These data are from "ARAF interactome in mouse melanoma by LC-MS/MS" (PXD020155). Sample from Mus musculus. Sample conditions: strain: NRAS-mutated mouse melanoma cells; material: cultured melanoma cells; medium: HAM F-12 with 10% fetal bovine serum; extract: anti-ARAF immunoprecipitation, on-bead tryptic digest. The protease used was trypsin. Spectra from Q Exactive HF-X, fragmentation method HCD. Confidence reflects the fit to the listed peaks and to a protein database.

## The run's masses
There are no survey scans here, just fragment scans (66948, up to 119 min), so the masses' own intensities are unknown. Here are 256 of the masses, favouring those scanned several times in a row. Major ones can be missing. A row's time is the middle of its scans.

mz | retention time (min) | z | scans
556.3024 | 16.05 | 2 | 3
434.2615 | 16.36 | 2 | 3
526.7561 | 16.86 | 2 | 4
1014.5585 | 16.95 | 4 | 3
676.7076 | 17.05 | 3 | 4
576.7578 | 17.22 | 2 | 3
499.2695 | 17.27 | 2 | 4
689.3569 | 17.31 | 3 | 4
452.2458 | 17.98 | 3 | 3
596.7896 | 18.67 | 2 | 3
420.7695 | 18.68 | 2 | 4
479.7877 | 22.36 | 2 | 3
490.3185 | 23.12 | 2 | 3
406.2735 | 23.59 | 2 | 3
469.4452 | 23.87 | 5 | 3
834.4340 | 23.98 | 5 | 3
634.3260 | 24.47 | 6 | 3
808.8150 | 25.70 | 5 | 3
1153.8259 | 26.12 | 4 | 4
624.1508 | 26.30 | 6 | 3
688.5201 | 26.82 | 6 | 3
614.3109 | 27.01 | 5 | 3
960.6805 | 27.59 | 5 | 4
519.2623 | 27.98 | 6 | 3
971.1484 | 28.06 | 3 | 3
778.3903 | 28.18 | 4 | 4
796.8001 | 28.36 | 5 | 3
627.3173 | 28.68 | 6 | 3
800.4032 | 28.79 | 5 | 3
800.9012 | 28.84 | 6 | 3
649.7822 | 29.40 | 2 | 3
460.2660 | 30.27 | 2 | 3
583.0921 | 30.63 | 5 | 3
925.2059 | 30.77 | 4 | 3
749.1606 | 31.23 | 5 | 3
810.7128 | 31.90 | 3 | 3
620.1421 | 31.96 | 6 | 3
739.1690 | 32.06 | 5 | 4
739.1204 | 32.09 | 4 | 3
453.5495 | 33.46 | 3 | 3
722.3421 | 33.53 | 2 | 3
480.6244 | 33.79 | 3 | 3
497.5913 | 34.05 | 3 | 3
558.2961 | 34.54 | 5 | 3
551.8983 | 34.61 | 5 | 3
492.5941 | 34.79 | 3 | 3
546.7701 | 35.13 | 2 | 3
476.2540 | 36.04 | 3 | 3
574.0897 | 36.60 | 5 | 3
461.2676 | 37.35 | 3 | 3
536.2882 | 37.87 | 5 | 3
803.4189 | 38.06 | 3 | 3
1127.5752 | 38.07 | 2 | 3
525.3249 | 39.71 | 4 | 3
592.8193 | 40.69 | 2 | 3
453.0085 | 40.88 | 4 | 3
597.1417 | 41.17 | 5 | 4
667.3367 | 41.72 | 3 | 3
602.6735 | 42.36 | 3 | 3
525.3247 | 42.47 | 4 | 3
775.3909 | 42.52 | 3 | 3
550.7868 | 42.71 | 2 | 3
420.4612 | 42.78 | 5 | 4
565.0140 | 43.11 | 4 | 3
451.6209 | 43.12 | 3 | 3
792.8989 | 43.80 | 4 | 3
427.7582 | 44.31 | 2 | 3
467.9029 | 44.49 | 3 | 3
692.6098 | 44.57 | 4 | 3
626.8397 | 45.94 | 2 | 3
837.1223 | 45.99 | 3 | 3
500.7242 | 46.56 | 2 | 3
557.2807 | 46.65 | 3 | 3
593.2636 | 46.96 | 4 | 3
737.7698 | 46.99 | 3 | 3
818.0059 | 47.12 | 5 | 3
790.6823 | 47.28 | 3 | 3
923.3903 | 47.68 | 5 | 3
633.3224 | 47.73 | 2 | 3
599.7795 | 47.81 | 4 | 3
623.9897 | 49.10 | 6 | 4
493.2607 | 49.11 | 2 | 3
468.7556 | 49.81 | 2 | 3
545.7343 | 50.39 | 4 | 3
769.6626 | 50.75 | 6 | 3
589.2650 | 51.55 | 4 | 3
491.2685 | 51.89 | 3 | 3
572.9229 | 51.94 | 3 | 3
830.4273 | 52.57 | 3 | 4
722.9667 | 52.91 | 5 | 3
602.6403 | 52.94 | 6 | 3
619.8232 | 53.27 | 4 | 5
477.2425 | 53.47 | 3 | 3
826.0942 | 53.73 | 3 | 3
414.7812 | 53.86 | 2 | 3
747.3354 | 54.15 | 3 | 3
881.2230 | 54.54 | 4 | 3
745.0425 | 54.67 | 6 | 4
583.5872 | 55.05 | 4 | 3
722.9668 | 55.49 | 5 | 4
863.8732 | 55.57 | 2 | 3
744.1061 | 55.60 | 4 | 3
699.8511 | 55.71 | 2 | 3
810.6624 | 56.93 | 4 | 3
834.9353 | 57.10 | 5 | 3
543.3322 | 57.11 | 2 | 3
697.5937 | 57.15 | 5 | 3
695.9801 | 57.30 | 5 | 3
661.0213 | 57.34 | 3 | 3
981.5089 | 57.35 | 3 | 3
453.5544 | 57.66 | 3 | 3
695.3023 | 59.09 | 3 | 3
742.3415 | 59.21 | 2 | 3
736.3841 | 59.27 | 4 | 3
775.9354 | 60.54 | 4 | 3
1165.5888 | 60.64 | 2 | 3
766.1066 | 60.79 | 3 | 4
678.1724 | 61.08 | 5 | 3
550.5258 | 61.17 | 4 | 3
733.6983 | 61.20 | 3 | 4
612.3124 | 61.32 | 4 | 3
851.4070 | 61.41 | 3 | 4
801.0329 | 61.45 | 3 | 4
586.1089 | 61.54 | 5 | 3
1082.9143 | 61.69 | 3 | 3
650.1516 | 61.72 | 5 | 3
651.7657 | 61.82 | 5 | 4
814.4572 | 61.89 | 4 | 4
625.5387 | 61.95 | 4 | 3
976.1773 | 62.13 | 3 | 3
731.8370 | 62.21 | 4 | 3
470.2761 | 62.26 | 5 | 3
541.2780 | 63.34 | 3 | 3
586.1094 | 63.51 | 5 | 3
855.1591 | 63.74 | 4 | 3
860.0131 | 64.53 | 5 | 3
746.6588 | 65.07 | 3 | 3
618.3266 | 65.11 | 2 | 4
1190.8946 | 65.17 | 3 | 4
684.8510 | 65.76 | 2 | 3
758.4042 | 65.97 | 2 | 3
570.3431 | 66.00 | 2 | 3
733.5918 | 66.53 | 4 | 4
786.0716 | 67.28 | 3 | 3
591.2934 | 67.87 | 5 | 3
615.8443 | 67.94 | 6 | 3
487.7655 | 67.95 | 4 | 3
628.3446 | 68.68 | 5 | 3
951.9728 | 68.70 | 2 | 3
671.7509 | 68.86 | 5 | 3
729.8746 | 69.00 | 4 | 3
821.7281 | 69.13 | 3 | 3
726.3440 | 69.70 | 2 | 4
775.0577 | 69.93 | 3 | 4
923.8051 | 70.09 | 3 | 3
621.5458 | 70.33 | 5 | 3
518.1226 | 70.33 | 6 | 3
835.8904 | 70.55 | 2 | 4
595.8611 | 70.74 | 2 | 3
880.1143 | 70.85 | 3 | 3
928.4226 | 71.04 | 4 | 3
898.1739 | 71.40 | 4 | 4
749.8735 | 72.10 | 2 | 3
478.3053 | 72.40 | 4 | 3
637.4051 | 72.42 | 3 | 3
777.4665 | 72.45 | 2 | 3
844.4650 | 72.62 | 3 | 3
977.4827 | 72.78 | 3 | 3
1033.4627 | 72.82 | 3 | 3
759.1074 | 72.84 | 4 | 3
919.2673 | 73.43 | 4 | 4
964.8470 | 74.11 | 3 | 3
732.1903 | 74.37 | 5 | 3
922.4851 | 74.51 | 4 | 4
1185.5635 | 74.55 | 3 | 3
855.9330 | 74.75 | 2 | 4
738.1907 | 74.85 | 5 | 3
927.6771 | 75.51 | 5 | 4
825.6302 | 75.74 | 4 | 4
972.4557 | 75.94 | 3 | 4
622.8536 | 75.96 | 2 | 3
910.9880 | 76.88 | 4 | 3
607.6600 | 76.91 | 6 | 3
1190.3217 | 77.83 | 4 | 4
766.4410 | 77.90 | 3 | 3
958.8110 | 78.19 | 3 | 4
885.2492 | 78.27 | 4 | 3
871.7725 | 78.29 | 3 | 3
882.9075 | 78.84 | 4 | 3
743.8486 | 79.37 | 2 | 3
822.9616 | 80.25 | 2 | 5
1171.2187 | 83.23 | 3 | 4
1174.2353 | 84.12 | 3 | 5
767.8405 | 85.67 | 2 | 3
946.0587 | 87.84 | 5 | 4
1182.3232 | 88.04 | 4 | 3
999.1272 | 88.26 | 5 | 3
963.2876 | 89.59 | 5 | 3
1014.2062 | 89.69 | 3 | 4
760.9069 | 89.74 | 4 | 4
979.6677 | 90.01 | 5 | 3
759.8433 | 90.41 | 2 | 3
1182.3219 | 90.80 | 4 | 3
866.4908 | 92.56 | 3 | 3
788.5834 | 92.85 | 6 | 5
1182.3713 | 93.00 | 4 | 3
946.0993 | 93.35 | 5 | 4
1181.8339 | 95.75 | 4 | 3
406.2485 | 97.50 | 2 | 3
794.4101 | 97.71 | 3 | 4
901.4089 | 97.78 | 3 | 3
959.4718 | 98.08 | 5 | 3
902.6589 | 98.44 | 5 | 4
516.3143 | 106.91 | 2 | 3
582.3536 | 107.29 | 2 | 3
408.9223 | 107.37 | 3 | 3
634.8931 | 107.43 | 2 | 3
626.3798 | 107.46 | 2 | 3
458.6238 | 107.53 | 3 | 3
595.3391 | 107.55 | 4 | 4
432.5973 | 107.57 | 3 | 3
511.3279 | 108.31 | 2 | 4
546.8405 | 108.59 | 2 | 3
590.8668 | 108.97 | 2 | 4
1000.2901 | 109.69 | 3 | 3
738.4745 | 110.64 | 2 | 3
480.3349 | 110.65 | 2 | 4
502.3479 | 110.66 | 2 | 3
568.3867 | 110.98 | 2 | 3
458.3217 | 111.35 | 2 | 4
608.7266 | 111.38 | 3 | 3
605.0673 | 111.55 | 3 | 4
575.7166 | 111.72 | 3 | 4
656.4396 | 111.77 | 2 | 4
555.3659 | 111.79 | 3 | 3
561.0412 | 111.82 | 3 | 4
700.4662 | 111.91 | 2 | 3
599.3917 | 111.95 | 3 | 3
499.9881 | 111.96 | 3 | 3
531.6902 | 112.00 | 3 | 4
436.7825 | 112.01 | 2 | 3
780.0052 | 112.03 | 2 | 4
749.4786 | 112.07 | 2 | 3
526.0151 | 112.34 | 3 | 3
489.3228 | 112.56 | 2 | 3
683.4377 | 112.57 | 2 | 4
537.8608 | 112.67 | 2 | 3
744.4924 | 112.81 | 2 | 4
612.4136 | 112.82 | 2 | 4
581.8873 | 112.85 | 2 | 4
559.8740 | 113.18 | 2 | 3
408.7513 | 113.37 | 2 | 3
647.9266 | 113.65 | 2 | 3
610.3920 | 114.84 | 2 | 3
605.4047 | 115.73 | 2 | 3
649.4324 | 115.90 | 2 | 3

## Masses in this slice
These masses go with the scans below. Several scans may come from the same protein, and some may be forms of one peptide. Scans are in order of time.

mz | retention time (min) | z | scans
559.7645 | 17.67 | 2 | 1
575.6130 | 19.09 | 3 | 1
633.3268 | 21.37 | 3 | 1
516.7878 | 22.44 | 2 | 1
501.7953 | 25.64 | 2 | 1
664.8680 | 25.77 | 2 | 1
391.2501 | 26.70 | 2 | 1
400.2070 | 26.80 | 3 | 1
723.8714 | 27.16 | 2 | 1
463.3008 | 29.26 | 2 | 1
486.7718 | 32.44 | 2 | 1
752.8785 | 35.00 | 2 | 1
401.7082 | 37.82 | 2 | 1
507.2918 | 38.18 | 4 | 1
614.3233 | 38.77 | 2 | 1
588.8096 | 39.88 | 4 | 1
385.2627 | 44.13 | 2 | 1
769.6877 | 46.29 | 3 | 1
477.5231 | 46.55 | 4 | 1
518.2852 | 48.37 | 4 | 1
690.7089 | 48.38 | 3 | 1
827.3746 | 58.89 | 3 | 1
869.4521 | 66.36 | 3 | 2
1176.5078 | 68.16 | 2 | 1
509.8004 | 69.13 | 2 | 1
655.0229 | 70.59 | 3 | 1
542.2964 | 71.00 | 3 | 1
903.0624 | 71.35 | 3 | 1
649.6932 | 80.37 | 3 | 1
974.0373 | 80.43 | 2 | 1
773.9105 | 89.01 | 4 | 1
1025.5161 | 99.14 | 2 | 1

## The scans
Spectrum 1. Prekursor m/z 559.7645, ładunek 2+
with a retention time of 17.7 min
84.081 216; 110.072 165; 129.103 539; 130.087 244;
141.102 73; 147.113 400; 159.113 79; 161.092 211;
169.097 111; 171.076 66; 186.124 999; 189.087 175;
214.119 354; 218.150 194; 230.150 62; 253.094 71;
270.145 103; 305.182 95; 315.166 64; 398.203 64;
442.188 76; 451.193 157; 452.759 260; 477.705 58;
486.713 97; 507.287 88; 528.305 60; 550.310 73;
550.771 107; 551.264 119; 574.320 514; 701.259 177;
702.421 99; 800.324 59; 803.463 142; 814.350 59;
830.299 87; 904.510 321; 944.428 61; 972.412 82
Candidate: HDRFEESAK
Assignment confidence: 99%
Fragment matches: 84.081 [imm K-NH3] | 110.072 [imm H] | 129.103 [y1-H2O] | 130.087 [y1-NH3] | 147.113 [y1] | 218.150 [y2] | 253.094 [b2] | 305.182 [y3] | 442.188 [b7-H2O++] | 451.193 [b7++] | 477.705 [b8-H2O++] | 486.713 [b8++] | 814.350 [b6] | 944.428 [a8] | 972.412 [b8]

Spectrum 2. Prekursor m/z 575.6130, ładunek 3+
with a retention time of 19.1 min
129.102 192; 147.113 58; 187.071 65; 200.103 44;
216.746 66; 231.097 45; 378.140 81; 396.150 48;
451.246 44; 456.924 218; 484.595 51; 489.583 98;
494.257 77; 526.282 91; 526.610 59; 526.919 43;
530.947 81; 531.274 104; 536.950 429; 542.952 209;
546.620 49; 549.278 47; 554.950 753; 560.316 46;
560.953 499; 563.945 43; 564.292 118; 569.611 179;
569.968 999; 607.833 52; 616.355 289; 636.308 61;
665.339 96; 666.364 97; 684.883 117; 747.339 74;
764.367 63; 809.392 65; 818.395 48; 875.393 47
Candidate: EEHGGLIRS[+79.9663]PRHEK
Assignment confidence: 70%
Fragment matches: 129.102 [y1-H2O] | 147.113 [y1] | 231.097 [a2] | 378.140 [b3-H2O] | 396.150 [b3] | 489.583 [y12+++] | 542.952 [precursor-H3PO4+++] | 569.611 [precursor-H2O+++] | 607.833 [b11-H3PO4++] | 616.355 [y11-H3PO4++] | 665.339 [y11++] | 666.364 [y5] | 684.883 [y12-H3PO4++]

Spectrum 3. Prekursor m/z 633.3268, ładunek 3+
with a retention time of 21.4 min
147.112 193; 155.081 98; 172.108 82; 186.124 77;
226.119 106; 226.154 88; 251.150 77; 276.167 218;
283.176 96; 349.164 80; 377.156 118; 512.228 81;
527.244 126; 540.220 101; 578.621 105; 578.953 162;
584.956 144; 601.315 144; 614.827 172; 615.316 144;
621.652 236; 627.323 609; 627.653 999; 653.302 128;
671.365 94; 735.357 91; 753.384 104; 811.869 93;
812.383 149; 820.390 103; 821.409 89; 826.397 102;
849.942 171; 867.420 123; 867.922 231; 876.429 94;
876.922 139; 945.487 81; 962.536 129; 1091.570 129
Candidate: QAGHYLHEEAARYPKK
Assignment confidence: 90%
Fragment matches: 147.112 [y1] | 172.108 [a2] | 226.154 [int. PK] | 251.150 [int. LH] | 377.156 [b4-NH3] | 540.220 [b5-NH3] | 614.827 [y10++] | 627.323 [precursor-H2O+++] | 627.653 [precursor-NH3+++] | 653.302 [b6-NH3] | 671.365 [y11++] | 812.383 [b14++] | 849.942 [y14++] | 867.420 [b15-H2O++] | 867.922 [b15-NH3++] | 876.429 [b15++] | 876.922 [b15++ isotope] | 962.536 [y8] | 1091.570 [y9]

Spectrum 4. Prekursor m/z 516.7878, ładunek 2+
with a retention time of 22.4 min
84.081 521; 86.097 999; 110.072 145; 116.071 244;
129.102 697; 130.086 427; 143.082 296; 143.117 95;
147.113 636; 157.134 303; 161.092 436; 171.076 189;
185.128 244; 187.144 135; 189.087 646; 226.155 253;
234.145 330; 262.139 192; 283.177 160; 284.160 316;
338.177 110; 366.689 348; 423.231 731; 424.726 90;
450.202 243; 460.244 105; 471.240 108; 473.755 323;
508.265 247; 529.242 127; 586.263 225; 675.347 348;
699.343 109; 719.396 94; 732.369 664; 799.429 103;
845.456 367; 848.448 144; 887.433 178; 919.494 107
Candidate: LAETLRDSK
Assignment confidence: 99%
Fragment matches: 84.081 [imm K-NH3] | 86.097 [imm L/I] | 129.102 [y1-H2O] | 130.086 [y1-NH3] | 147.113 [y1] | 157.134 [a2] | 185.128 [b2] | 234.145 [y2] | 424.726 [y7++] | 460.244 [y8++] | 508.265 [precursor-NH3++] | 719.396 [y6] | 799.429 [b7] | 848.448 [y7] | 919.494 [y8]

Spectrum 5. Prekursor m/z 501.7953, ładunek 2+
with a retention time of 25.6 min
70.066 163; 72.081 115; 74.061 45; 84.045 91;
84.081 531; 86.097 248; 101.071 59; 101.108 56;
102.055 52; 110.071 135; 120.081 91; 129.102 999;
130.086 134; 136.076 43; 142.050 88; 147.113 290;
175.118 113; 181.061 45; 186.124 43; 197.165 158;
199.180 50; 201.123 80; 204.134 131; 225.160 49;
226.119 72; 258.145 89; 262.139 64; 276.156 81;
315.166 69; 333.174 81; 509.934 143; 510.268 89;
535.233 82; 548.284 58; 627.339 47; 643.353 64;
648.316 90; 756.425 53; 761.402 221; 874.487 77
Candidate: KIILSDEGK
Assignment confidence: 99%
Fragment matches: 84.045 [imm E-H2O] | 84.081 [imm K-NH3] | 86.097 [imm L/I] | 101.108 [a1] | 102.055 [imm E] | 129.102 [y1-H2O] | 130.086 [y1-NH3] | 147.113 [y1] | 186.124 [y2-H2O] | 204.134 [y2] | 225.160 [b2-NH3] | 315.166 [y3-H2O] | 333.174 [y3] | 535.233 [y5] | 648.316 [y6] | 761.402 [y7] | 874.487 [y8]

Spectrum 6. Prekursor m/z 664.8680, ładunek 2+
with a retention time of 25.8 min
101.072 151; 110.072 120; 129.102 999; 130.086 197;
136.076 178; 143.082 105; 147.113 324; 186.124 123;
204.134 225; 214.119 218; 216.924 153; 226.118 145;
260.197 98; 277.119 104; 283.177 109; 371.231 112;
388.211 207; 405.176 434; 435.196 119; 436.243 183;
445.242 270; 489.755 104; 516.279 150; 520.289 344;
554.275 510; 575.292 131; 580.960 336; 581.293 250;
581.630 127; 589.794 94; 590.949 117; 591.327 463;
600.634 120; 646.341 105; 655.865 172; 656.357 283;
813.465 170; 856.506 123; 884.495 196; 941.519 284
Candidate: RLSGLSAQAGPSGK
Assignment confidence: 90%
Fragment matches: 101.072 [imm Q] | 129.102 [y1-H2O] | 130.086 [y1-NH3] | 147.113 [y1] | 186.124 [y2-H2O] | 204.134 [y2] | 226.118 [int. AGP] | 371.231 [int. LSGL] | 445.242 [y5] | 516.279 [y6] | 655.865 [precursor-H2O++] | 656.357 [precursor-NH3++] | 813.465 [b8] | 856.506 [a9] | 884.495 [b9] | 941.519 [b10]

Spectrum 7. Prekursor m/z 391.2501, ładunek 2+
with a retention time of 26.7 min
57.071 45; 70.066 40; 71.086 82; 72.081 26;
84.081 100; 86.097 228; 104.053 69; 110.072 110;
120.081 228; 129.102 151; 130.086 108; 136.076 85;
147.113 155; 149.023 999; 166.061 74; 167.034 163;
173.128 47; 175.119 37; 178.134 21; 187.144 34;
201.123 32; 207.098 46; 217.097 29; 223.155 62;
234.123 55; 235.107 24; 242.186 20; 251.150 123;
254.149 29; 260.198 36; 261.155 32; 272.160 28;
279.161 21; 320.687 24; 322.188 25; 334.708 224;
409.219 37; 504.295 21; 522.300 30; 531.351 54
Candidate: LHASILK
Assignment confidence: 99%
Fragment matches: 84.081 [imm K-NH3] | 86.097 [imm L/I] | 110.072 [imm H] | 129.102 [y1-H2O] | 130.086 [y1-NH3] | 147.113 [y1] | 223.155 [a2] | 242.186 [y2-H2O] | 251.150 [b2] | 254.149 [int. ASI-H2O] | 260.198 [y2] | 272.160 [int. ASI] | 322.188 [b3] | 334.708 [y6++] | 409.219 [b4] | 504.295 [b5-H2O] | 522.300 [b5] | 531.351 [y5]

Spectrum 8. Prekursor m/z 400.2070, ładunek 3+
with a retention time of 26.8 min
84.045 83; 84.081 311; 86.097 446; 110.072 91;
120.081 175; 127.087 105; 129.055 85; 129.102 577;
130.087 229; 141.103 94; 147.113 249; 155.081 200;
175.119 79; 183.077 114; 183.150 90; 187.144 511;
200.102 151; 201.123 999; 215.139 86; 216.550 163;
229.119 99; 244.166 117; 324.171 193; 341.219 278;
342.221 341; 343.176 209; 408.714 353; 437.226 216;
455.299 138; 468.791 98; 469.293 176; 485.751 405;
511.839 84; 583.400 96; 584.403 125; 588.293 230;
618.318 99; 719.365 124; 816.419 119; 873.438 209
Candidate: DLPGPTEERGK
Assignment confidence: 99%
Fragment matches: 84.045 [imm E-H2O] | 84.081 [imm K-NH3] | 86.097 [imm L/I] | 127.087 [int. PG-CO] | 129.102 [y1-H2O] | 130.087 [y1-NH3] | 147.113 [y1] | 155.081 [int. PG] | 201.123 [a2] | 229.119 [b2] | 324.171 [y9+++] | 408.714 [y7++] | 437.226 [y8++] | 485.751 [y9++] | 618.318 [y5] | 719.365 [y6] | 816.419 [y7] | 873.438 [y8]

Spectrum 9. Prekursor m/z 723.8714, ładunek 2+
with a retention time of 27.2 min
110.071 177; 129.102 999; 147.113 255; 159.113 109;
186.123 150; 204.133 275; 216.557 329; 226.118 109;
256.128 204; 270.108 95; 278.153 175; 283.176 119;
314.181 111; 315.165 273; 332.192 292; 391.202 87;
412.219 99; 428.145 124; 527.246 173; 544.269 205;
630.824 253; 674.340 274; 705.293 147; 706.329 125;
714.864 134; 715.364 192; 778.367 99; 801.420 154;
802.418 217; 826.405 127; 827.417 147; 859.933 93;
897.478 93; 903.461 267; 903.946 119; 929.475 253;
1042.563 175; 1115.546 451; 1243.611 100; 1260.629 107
Candidate: VSSMLQRTPDQGK
Assignment confidence: 99%
Fragment matches: 129.102 [y1-H2O] | 147.113 [y1] | 159.113 [a2] | 186.123 [y2-H2O] | 204.133 [y2] | 256.128 [b3-H2O] | 314.181 [y3-H2O] | 315.165 [y3-NH3] | 332.192 [y3] | 527.246 [y5-NH3] | 544.269 [y5] | 630.824 [y11++] | 674.340 [y12++] | 714.864 [precursor-H2O++] | 715.364 [precursor-NH3++] | 801.420 [y7] | 802.418 [b7] | 903.461 [b8] | 929.475 [y8] | 1042.563 [y9] | 1115.546 [b10] | 1243.611 [b11] | 1260.629 [y11]

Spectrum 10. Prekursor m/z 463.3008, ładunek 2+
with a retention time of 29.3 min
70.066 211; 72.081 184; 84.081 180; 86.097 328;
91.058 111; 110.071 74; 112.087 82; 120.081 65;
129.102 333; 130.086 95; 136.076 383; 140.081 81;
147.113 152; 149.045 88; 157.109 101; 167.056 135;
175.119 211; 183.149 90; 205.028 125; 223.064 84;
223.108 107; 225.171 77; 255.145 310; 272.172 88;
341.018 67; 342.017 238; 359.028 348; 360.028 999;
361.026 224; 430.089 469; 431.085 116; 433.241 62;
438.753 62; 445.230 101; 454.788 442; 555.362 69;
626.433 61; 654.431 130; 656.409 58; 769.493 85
Candidate: RIATIVPR
Assignment confidence: 99%
Fragment matches: 70.066 [imm P] | 72.081 [imm V] | 86.097 [imm L/I] | 112.087 [imm R-NH3] | 157.109 [y1-H2O] | 175.119 [y1] | 255.145 [y2-NH3] | 272.172 [y2] | 454.788 [precursor-NH3++] | 555.362 [b5] | 626.433 [a6] | 654.431 [b6] | 656.409 [y6] | 769.493 [y7]

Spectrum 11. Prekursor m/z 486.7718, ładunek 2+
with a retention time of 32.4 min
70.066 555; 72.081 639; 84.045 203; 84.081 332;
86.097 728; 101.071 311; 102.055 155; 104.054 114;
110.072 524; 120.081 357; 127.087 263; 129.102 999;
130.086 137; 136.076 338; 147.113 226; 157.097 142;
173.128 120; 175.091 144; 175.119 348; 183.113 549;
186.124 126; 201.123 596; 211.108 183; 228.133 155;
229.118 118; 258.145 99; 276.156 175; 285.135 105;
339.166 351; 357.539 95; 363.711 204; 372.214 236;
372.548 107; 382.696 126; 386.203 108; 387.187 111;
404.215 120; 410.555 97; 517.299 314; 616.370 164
Candidate: EVQVLQEK
Assignment confidence: 99%
Fragment matches: 72.081 [imm V] | 84.045 [imm E-H2O] | 84.081 [imm K-NH3] | 86.097 [imm L/I] | 101.071 [imm Q] | 102.055 [a1] | 129.102 [y1-H2O] | 130.086 [y1-NH3] | 147.113 [y1] | 201.123 [a2] | 211.108 [b2-H2O] | 228.133 [int. VQ] | 229.118 [b2] | 258.145 [y2-H2O] | 276.156 [y2] | 339.166 [b3-H2O] | 363.711 [y6-H2O++] | 386.203 [y3-H2O] | 387.187 [y3-NH3] | 404.215 [y3] | 517.299 [y4] | 616.370 [y5]

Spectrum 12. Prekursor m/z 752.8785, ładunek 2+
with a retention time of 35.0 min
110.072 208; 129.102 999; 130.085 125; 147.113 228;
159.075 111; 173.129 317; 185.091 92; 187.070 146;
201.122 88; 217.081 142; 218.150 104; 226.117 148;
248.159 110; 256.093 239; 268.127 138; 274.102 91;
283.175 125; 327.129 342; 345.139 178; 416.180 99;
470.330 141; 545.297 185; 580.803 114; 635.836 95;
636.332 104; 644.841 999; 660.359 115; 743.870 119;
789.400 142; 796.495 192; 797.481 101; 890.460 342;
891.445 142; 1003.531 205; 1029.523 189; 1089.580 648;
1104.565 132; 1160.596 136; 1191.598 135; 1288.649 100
Candidate: DASAAPDVSLSKDTK
Assignment confidence: 90%
Fragment matches: 129.102 [y1-H2O] | 130.085 [y1-NH3] | 147.113 [y1] | 159.075 [a2] | 187.070 [b2] | 248.159 [y2] | 256.093 [b3-H2O] | 274.102 [b3] | 327.129 [b4-H2O] | 345.139 [b4] | 416.180 [b5] | 545.297 [y10++] | 580.803 [y11++] | 743.870 [precursor-H2O++] | 1089.580 [y10] | 1160.596 [y11]

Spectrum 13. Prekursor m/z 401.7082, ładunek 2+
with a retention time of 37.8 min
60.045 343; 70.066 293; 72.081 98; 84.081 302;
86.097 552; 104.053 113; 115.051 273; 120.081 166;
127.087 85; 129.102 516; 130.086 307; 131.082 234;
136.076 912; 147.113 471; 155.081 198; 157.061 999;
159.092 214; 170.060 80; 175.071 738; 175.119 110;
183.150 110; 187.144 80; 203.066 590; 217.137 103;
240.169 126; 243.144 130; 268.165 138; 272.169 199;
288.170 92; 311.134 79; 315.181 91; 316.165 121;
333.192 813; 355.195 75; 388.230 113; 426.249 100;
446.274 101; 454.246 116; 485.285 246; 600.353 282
Candidate: SDGPIWK
Assignment confidence: 99%
Fragment matches: 60.045 [a1] | 70.066 [imm P] | 84.081 [imm K-NH3] | 86.097 [imm L/I] | 127.087 [int. GP-CO] | 129.102 [y1-H2O] | 130.086 [y1-NH3] | 147.113 [y1] | 155.081 [int. GP] | 159.092 [imm W] | 175.071 [a2] | 203.066 [b2] | 268.165 [int. GPI] | 272.169 [y4++] | 315.181 [y2-H2O] | 316.165 [y2-NH3] | 333.192 [y2] | 446.274 [y3] | 454.246 [int. GPIW] | 600.353 [y5]

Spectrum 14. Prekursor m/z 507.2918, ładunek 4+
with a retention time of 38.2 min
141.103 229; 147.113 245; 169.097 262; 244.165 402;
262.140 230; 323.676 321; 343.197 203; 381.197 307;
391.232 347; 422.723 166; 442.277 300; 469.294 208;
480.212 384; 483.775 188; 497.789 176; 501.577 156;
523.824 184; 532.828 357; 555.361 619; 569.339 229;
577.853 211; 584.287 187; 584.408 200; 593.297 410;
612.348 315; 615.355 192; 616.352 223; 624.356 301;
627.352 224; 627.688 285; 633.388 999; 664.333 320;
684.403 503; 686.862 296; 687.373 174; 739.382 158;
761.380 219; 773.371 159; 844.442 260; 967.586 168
Candidate: RIATIVPRTEKPALSMDK
Assignment confidence: 99%
Fragment matches: 141.103 [int. PA-CO] | 147.113 [y1] | 169.097 [int. PA] | 262.140 [y2] | 381.197 [y7++] | 442.277 [b4] | 480.212 [y4] | 555.361 [b5] | 569.339 [b10++] | 593.297 [y5] | 612.348 [int. PRTEK] | 627.352 [b17+++] | 627.688 [b17+++ isotope] | 633.388 [b11++] | 664.333 [y6] | 686.862 [y12++] | 761.380 [y7]

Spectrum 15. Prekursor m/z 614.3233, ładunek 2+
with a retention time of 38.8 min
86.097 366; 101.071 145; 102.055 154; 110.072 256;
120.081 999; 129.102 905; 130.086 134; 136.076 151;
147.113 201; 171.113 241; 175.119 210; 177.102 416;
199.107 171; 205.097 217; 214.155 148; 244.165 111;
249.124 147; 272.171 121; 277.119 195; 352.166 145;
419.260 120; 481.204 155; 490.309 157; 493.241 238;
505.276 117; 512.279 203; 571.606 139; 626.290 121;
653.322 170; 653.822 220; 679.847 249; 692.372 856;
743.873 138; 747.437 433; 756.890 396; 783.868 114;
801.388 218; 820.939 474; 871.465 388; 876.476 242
Candidate: GFFEGSIASKGK
Assignment confidence: 90%
Fragment matches: 86.097 [imm L/I] | 102.055 [imm E] | 120.081 [imm F] | 129.102 [y1-H2O] | 130.086 [y1-NH3] | 147.113 [y1] | 177.102 [a2] | 205.097 [b2] | 352.166 [b3] | 419.260 [y4] | 481.204 [b4] | 512.279 [y10++] | 747.437 [y8] | 876.476 [y9]

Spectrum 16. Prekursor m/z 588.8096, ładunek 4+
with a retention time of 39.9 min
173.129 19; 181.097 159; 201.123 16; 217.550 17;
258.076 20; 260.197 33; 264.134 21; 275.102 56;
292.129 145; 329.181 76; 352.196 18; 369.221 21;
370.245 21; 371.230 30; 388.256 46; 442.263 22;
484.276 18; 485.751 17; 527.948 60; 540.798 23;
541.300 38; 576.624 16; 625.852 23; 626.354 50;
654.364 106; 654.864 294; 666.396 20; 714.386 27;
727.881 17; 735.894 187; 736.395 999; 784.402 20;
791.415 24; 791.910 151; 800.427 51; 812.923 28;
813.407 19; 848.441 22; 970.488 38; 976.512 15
Candidate: LSGLSAQAGPSGKDLPGPTEERGK
Assignment confidence: 90%
Fragment matches: 173.129 [a2] | 201.123 [b2] | 371.230 [b4] | 485.751 [y9++] | 735.894 [y14++] | 784.402 [y15++] | 812.923 [y16++] | 848.441 [y17++] | 970.488 [y9]

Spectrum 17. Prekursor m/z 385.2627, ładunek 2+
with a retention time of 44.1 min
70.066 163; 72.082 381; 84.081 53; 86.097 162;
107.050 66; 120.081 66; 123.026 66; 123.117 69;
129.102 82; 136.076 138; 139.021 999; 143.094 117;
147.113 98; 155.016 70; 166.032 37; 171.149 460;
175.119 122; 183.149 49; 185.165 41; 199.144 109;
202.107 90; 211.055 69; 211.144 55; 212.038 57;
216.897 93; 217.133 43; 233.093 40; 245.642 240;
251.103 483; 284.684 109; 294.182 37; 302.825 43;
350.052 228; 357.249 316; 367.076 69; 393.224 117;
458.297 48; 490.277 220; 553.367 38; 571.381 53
Candidate: VVLTPLK
Assignment confidence: 98%
Fragment matches: 70.066 [imm P] | 72.082 [imm V] | 84.081 [imm K-NH3] | 86.097 [imm L/I] | 129.102 [y1-H2O] | 147.113 [y1] | 171.149 [a2] | 199.144 [b2] | 357.249 [y3] | 458.297 [y4] | 553.367 [y5-H2O] | 571.381 [y5]

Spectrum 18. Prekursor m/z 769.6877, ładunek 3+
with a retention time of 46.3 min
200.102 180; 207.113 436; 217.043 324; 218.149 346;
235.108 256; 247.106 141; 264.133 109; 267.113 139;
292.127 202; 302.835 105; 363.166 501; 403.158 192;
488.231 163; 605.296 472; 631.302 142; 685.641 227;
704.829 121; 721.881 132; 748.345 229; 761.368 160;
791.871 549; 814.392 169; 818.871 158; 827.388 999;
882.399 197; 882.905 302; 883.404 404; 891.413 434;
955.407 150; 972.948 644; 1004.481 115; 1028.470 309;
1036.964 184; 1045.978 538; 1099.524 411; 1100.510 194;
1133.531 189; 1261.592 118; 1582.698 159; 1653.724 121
Candidate: YAQYQASSFQESLREENEK
Assignment confidence: 99%
Fragment matches: 200.102 [int. AQ] | 207.113 [a2] | 235.108 [b2] | 264.133 [int. QY-CO] | 292.127 [int. QY] | 363.166 [b3] | 631.302 [y10++] | 704.829 [y11++] | 748.345 [y12++] | 791.871 [y13++] | 818.871 [y14-NH3++] | 827.388 [y14++] | 882.399 [y15-H2O++] | 882.905 [y15-NH3++] | 883.404 [y15-NH3++ isotope] | 891.413 [y15++] | 972.948 [y16++] | 1004.481 [y8] | 1028.470 [y17-NH3++] | 1036.964 [y17++] | 1133.531 [y9] | 1261.592 [y10] | 1582.698 [y13]

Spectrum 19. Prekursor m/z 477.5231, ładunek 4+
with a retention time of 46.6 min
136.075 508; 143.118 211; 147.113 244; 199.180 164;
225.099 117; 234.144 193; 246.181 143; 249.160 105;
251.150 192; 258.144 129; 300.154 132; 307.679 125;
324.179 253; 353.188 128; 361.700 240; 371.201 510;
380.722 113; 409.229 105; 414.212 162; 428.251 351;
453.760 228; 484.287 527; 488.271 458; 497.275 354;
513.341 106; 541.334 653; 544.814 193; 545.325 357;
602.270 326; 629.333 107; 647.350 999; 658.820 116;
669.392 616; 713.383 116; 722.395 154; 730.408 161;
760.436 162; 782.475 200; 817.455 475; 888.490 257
Candidate: KGNTALHIASLAGQAEVVK
Assignment confidence: 90%
Fragment matches: 147.113 [y1] | 246.181 [y2] | 300.154 [int. AEV] | 353.188 [b7-NH3++] | 361.700 [b7++] | 453.760 [b9++] | 488.271 [b10-H2O++] | 497.275 [b10++] | 544.814 [b11-H2O++] | 545.325 [y5] | 713.383 [y7-NH3] | 722.395 [b7] | 730.408 [y7]
Probable co-eluting peptide: KELGIAGLYLHSK, charge 3, m/z 476.95; its peaks: 234.144 [y2] | 258.144 [b2] | 371.201 [y3] | 428.251 [b4] | 484.287 [y4] | 541.334 [b5] | 647.350 [y5] | 669.392 [b7] | 760.436 [y6] | 782.475 [b8] | 817.455 [y7] | 888.490 [y8]

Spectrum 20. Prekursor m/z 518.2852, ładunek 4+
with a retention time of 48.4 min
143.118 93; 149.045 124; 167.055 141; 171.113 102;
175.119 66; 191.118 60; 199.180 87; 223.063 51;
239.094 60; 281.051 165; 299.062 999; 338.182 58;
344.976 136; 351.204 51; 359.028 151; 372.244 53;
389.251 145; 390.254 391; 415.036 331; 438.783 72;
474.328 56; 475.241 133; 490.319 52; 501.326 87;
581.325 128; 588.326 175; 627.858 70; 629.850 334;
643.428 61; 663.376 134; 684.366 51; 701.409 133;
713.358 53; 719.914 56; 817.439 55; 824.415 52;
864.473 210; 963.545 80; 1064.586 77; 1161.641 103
Candidate: VAEKQQQPPTVYLLHYR
Assignment confidence: 99%
Fragment matches: 143.118 [a2] | 171.113 [b2] | 175.119 [y1] | 338.182 [y2] | 475.241 [y3] | 581.325 [y9++] | 588.326 [y4] | 629.850 [y10++] | 684.366 [b6] | 701.409 [y5] | 864.473 [y6] | 963.545 [y7] | 1064.586 [y8] | 1161.641 [y9]

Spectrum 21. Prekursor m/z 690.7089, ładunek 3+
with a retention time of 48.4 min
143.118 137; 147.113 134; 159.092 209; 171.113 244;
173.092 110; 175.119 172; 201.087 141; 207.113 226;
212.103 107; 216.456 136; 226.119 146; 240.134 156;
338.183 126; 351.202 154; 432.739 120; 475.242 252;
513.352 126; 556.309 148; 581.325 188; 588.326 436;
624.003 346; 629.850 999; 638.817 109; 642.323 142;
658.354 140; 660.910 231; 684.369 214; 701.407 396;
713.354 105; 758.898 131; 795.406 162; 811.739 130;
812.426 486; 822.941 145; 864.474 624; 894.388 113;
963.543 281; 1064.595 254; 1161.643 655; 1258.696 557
The same neutral mass as scan 20, at another charge and at about the same time. Shared peaks include that scan's y4, y5, y6, y7, y8, y9, y9++ and y10++.
Candidate: VAEKQQQPPTVYLLHYR
Assignment confidence: 99%
Fragment matches: 143.118 [a2] | 171.113 [b2] | 173.092 [int. AE-CO] | 175.119 [y1] | 201.087 [int. AE] | 226.119 [int. QP] | 338.183 [y2] | 432.739 [y6++] | 475.242 [y3] | 556.309 [b5] | 581.325 [y9++] | 588.326 [y4] | 629.850 [y10++] | 684.369 [b6] | 701.407 [y5] | 795.406 [b7-NH3] | 812.426 [b7] | 864.474 [y6] | 963.543 [y7] | 1064.595 [y8] | 1161.643 [y9] | 1258.696 [y10]

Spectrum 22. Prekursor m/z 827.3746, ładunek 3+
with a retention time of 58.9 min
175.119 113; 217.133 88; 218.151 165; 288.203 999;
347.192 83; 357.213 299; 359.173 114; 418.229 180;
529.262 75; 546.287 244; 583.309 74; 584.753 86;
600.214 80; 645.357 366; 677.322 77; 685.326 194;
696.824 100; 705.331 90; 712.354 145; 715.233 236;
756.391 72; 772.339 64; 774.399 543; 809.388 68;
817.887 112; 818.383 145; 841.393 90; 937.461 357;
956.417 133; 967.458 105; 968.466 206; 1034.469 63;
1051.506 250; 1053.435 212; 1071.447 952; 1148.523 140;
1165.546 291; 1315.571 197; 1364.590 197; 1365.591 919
Candidate: KLDPEEEDDPFNNYEVQAEAK
Assignment confidence: 99%
Fragment matches: 218.151 [y2] | 347.192 [y3] | 357.213 [b3] | 359.173 [int. PFN] | 418.229 [y4] | 529.262 [y5-NH3] | 546.287 [y5] | 583.309 [b5] | 584.753 [b10++] | 600.214 [int. PEEED] | 645.357 [y6] | 696.824 [y12-NH3++] | 712.354 [b6] | 756.391 [y7-H2O] | 774.399 [y7] | 841.393 [b7] | 937.461 [y8] | 956.417 [b8] | 1034.469 [y9-NH3] | 1051.506 [y9] | 1053.435 [b9-H2O] | 1071.447 [b9] | 1148.523 [y10-NH3] | 1165.546 [y10] | 1315.571 [b11]

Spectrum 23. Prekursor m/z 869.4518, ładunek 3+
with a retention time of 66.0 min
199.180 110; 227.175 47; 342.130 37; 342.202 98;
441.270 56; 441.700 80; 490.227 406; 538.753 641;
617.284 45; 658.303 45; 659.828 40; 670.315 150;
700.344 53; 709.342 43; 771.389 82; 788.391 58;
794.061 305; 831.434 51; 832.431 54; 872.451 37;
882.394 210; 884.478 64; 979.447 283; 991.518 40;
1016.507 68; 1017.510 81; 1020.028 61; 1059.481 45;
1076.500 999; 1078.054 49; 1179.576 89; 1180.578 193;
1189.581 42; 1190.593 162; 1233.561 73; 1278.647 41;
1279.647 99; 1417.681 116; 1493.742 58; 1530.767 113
Candidate: RAAADSAGKNGLTPLHVAAHYDNQK as its M+1 isotope
Assignment confidence: 45%
Also possible: DTNLARFQFSPLPVDEVSSPMKK 10%
More than one peptide fits the precursor and some of the fragments.
Fragment matches, taking the likeliest candidate: 700.344 [b8] | 832.431 [y15++] | 1017.510 [y19++] | 1180.578 [y23-H2O++] | 1189.581 [y23++] | 1278.647 [y11-NH3] | 1279.647 [y11-NH3 isotope] | 1493.742 [y13]

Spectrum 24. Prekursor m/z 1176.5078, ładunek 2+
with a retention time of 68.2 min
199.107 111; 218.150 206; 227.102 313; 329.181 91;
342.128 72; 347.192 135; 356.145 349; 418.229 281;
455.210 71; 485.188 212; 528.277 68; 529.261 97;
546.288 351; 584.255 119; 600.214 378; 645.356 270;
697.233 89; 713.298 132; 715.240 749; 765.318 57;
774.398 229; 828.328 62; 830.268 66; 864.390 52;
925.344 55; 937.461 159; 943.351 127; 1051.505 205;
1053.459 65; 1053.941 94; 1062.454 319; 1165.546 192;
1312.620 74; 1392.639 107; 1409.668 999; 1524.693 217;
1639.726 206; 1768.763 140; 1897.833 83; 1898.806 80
Relative to scan 22, the neutral mass is about 128.10 Da lighter. Recurring here: scan 22's y3, y4, y5, y6, y7, y8, y9 and y10. Moved by the same mass: that scan's b5 to 455.210 (b4 here), b6 to 584.255 (b5 here), b7 to 713.298 (b6 here), b8 to 828.328 (b7 here), b9 to 943.351 (b8 here).
Candidate: LDPEEEDDPFNNYEVQAEAK
Assignment confidence: 99%
Fragment matches: 199.107 [int. PE-CO] | 218.150 [y2] | 227.102 [int. PE] | 329.181 [y3-H2O] | 342.128 [int. DPE] | 347.192 [y3] | 356.145 [int. PEE] | 418.229 [y4] | 455.210 [b4] | 485.188 [int. PEEE] | 528.277 [y5-H2O] | 529.261 [y5-NH3] | 546.288 [y5] | 584.255 [b5] | 600.214 [int. PEEED] | 645.356 [y6] | 713.298 [b6] | 715.240 [int. PEEEDD] | 765.318 [int. PFNNYE] | 774.398 [y7] | 828.328 [b7] | 925.344 [b8-H2O] | 937.461 [y8] | 943.351 [b8] | 1051.505 [y9] | 1053.459 [y18-H2O++] | 1053.941 [y18-NH3++] | 1062.454 [y18++] | 1165.546 [y10] | 1312.620 [y11] | 1392.639 [y12-NH3] | 1409.668 [y12] | 1524.693 [y13] | 1639.726 [y14] | 1768.763 [y15]

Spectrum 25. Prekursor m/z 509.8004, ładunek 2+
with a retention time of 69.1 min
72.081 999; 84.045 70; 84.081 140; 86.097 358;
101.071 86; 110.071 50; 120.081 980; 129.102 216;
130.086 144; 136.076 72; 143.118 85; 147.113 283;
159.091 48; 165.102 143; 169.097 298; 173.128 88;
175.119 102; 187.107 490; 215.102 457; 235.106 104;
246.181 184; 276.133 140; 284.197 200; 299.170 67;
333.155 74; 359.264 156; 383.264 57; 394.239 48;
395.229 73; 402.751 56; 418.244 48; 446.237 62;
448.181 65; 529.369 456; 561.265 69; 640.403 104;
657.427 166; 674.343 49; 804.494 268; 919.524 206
Candidate: VDFQGLLVK
Assignment confidence: 99%
Fragment matches: 72.081 [imm V] | 84.045 [imm Q-NH3] | 84.081 [imm K-NH3] | 86.097 [imm L/I] | 101.071 [imm Q] | 120.081 [imm F] | 129.102 [y1-H2O] | 130.086 [y1-NH3] | 147.113 [y1] | 187.107 [a2] | 215.102 [b2] | 246.181 [y2] | 276.133 [int. FQ] | 284.197 [int. GLL] | 299.170 [int. QGL] | 333.155 [int. FQG] | 359.264 [y3] | 383.264 [int. GLLV] | 394.239 [y7-NH3++] | 402.751 [y7++] | 446.237 [int. FQGL] | 448.181 [int. DFQG] | 529.369 [y5] | 640.403 [y6-NH3] | 657.427 [y6] | 804.494 [y7] | 919.524 [y8]

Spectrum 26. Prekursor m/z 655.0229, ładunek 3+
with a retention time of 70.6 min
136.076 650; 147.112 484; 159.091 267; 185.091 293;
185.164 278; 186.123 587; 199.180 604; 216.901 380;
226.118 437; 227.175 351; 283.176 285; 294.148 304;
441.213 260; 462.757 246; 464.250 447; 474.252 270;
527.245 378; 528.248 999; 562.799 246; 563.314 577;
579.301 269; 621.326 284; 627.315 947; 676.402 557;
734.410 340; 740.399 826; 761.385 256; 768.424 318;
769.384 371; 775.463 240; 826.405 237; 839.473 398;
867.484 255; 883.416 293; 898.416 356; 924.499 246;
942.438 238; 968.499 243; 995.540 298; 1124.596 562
Candidate: LLGKPDSGVGAEVLVSFM[+15.9949]K
Assignment confidence: 99%
Fragment matches: 147.112 [y1] | 186.123 [int. GK] | 199.180 [a2] | 227.175 [b2] | 283.176 [int. GKP] | 294.148 [y2] | 441.213 [y3] | 462.757 [b10++] | 464.250 [y4-CH4SO] | 528.248 [y4] | 562.799 [b12++] | 563.314 [y5-CH4SO] | 627.315 [y5] | 676.402 [y6-CH4SO] | 740.399 [y6] | 768.424 [b8] | 839.473 [y7] | 867.484 [b9] | 924.499 [b10] | 968.499 [y8] | 995.540 [b11] | 1124.596 [b12]

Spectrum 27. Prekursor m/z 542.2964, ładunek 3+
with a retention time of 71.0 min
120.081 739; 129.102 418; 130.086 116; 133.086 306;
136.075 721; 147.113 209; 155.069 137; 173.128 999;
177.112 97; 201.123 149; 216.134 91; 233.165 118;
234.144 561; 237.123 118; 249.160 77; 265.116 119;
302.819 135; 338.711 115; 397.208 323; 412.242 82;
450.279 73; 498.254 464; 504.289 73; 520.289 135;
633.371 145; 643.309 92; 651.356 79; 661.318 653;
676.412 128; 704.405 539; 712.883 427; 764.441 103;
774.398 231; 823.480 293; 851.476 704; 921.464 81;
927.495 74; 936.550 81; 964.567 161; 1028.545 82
Candidate: SLYRLAFLYTYSK
Assignment confidence: 99%
Fragment matches: 120.081 [imm F] | 129.102 [y1-H2O] | 130.086 [y1-NH3] | 136.075 [imm Y] | 147.113 [y1] | 173.128 [a2] | 201.123 [b2] | 216.134 [y2-H2O] | 234.144 [y2] | 237.123 [int. YT-CO] | 265.116 [int. YT] | 397.208 [y3] | 498.254 [y4] | 504.289 [int. YRLA] | 520.289 [b4] | 633.371 [b5] | 643.309 [y5-H2O] | 661.318 [y5] | 676.412 [a6] | 704.405 [b6] | 712.883 [y11++] | 774.398 [y6] | 823.480 [a7] | 851.476 [b7] | 921.464 [y7] | 964.567 [b8]

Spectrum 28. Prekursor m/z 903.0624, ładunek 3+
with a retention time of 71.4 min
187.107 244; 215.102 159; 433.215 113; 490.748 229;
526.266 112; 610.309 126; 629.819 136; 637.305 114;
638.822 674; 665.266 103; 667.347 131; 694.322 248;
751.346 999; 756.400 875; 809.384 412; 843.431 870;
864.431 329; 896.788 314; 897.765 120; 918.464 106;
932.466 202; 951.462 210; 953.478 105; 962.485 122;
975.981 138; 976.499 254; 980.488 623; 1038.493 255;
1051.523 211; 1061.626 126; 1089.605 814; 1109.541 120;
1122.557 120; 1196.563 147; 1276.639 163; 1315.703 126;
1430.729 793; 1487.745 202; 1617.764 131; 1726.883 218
Candidate: none found

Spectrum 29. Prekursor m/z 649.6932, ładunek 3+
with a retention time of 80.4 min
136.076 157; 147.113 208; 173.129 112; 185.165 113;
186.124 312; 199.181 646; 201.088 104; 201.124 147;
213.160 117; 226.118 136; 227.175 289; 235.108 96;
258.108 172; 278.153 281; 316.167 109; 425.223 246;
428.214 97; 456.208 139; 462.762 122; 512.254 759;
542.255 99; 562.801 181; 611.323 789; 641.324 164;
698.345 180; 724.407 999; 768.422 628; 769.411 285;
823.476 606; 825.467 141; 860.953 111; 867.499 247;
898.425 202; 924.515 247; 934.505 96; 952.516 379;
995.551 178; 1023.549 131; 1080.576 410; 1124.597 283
Compared with scan 26, this peptide measures about 15.99 Da lighter. The peaks in common include that scan's b8, b9, b10, b10++, b11, b12, b12++ and y1. Moved by the same mass: scan 26's y2 to 278.153, y3 to 425.223, y4 to 512.254, y5 to 611.323, y6 to 724.407.
Candidate: LLGKPDSGVGAEVLVSFMK
Assignment confidence: 99%
Fragment matches: 147.113 [y1] | 185.165 [int. VL-CO] | 186.124 [int. GK] | 199.181 [a2] | 201.088 [int. AE] | 213.160 [int. VL] | 227.175 [b2] | 235.108 [int. SF] | 258.108 [int. GAE] | 278.153 [y2] | 425.223 [y3] | 428.214 [int. KPDS] | 456.208 [int. PDSGV] | 462.762 [b10++] | 512.254 [y4] | 562.801 [b12++] | 611.323 [y5] | 724.407 [y6] | 768.422 [b8] | 823.476 [y7] | 860.953 [y17++] | 867.499 [b9] | 924.515 [b10] | 934.505 [y8-H2O] | 952.516 [y8] | 995.551 [b11] | 1023.549 [y9] | 1080.576 [y10] | 1124.597 [b12]

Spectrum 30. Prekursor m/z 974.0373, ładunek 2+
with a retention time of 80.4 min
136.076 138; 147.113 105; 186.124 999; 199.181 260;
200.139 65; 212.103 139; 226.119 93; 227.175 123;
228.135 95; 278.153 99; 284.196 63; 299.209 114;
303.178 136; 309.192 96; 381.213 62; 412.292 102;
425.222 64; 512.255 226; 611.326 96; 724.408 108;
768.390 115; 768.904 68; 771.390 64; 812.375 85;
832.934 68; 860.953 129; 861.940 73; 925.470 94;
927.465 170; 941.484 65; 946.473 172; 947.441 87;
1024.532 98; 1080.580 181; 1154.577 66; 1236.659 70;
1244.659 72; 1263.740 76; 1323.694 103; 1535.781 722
The same neutral mass as scan 29, in a different charge state and at about the same time. Recurring here: that scan's y1, y2, y3, y4, y5, y6, y10 and y17++.
Candidate: LLGKPDSGVGAEVLVSFMK
Assignment confidence: 99%
Fragment matches: 147.113 [y1] | 186.124 [int. GK] | 199.181 [a2] | 227.175 [b2] | 228.135 [int. VGA] | 278.153 [y2] | 284.196 [b3] | 299.209 [int. LGK] | 412.292 [b4] | 425.222 [y3] | 512.255 [y4] | 611.326 [y5] | 724.408 [y6] | 768.390 [y15++] | 860.953 [y17++] | 1080.580 [y10] | 1236.659 [y12] | 1323.694 [y13] | 1535.781 [y15]

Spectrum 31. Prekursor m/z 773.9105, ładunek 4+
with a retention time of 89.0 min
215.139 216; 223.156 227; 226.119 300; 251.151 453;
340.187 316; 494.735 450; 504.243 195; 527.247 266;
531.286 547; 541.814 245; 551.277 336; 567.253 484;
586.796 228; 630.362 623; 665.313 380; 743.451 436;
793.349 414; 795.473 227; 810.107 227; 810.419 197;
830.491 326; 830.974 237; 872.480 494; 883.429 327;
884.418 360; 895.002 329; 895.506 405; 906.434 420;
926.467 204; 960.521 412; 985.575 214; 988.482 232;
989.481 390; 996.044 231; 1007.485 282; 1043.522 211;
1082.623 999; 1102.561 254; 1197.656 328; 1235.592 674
Candidate: IHYHNPPELAMEALEVYFRLHASILK as its M+1 isotope
Assignment confidence: 90%
Fragment matches: 223.156 [a2] | 251.151 [b2] | 340.187 [int. PEL] | 494.735 [b8++] | 551.277 [b4] | 586.796 [b10++] | 665.313 [b5] | 830.491 [y14++] | 895.002 [y15++] | 895.506 [y15++ isotope] | 960.521 [y16++] | 988.482 [b8] | 989.481 [b8 isotope] | 996.044 [y17++]

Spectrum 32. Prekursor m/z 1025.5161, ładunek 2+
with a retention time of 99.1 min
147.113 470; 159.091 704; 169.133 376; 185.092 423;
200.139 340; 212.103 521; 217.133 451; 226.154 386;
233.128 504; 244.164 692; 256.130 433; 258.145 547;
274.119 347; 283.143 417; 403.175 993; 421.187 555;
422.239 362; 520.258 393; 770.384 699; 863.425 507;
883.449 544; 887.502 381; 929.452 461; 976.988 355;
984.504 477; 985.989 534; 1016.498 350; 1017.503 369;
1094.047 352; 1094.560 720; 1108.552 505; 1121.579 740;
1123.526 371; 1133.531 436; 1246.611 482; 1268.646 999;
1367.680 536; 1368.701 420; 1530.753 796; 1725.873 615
Candidate: WSFVYVFHTLGQYFQK
Assignment confidence: 99%
Fragment matches: 147.113 [y1] | 159.091 [imm W] | 258.145 [y2-NH3] | 274.119 [b2] | 403.175 [b3-H2O] | 421.187 [b3] | 422.239 [y3] | 520.258 [b4] | 770.384 [y6] | 929.452 [b7] | 984.504 [y8] | 1016.498 [precursor-H2O++] | 1121.579 [y9] | 1268.646 [y10] | 1530.753 [y12]

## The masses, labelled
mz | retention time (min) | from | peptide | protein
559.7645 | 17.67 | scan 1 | HDRFEESAK | Cabin1
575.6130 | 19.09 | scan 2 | EEHGGLIRS[+79.9663]PRHEK (uncertain) | U2af2, if the peptide is right
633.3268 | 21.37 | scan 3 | QAGHYLHEEAARYPKK | Cabin1
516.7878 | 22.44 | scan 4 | LAETLRDSK | Cdc42bpg
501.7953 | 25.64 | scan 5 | KIILSDEGK | Tead3 (or a close relative)
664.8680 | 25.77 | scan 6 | RLSGLSAQAGPSGK | Cabin1
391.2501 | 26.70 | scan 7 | LHASILK | Cabin1
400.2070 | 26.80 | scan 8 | DLPGPTEERGK | Cabin1
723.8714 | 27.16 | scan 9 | VSSMLQRTPDQGK | Cabin1
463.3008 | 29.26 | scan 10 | RIATIVPR | Cabin1
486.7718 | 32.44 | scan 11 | EVQVLQEK | Cdc42bpg
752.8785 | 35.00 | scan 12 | DASAAPDVSLSKDTK | Asxl1
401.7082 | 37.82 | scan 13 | SDGPIWK | Cabin1
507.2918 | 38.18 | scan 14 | RIATIVPRTEKPALSMDK | Cabin1
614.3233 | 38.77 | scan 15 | GFFEGSIASKGK | Copa
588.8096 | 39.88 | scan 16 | LSGLSAQAGPSGKDLPGPTEERGK | Cabin1
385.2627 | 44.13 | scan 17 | VVLTPLK | Asxl1 (or a close relative)
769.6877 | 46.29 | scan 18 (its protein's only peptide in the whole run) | YAQYQASSFQESLREENEK | Kdm6a (rests on one peptide)
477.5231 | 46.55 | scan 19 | KGNTALHIASLAGQAEVVK | Ank2 (or a close relative)
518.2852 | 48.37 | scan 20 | VAEKQQQPPTVYLLHYR | Cabin1
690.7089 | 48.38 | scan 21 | VAEKQQQPPTVYLLHYR | Cabin1
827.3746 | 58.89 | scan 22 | KLDPEEEDDPFNNYEVQAEAK | Cabin1
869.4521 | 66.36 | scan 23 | RAAADSAGKNGLTPLHVAAHYDNQK as its M+1 isotope (only a guess) | Ank2, if the peptide is right
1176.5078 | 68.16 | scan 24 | LDPEEEDDPFNNYEVQAEAK | Cabin1
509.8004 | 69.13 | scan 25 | VDFQGLLVK | Cabin1
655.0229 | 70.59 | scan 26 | LLGKPDSGVGAEVLVSFM[+15.9949]K | Cabin1
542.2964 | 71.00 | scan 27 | SLYRLAFLYTYSK | Cabin1
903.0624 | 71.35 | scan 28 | unknown | -
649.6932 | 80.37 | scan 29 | LLGKPDSGVGAEVLVSFMK | Cabin1
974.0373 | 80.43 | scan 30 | LLGKPDSGVGAEVLVSFMK | Cabin1
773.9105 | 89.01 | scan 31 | IHYHNPPELAMEALEVYFRLHASILK as its M+1 isotope | Cabin1
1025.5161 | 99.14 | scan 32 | WSFVYVFHTLGQYFQK | Gpnmb

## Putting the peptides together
- Scans 1, 3, 6, 7, 8, 9, 10, 13, 14, 16, 20, 21, 22, 24, 25, 26, 27, 29, 30 and 31: 17 peptides of Calcineurin-binding protein cabin-1 (Cabin1, G3X8Q1). These scans cover residues 49-57, 408-416, 424-444, 1011-1028, 1114-1120, 1215-1292, 1411-1435, 1529-1541 and 1625-1637 of its 2187 residues.
- Scans 4 and 11: 2 peptides of Serine/threonine-protein kinase MRCK gamma (Cdc42bpg, Q80UW5). These scans cover residues 452-468 of its 1551 residues.
- Scans 12 and 17: 2 peptides of Polycomb group protein ASXL1 (Asxl1, P59598). These scans cover residues 172-178 and 438-452 of its 1514 residues. 1 of the peptides could also come from a close relative.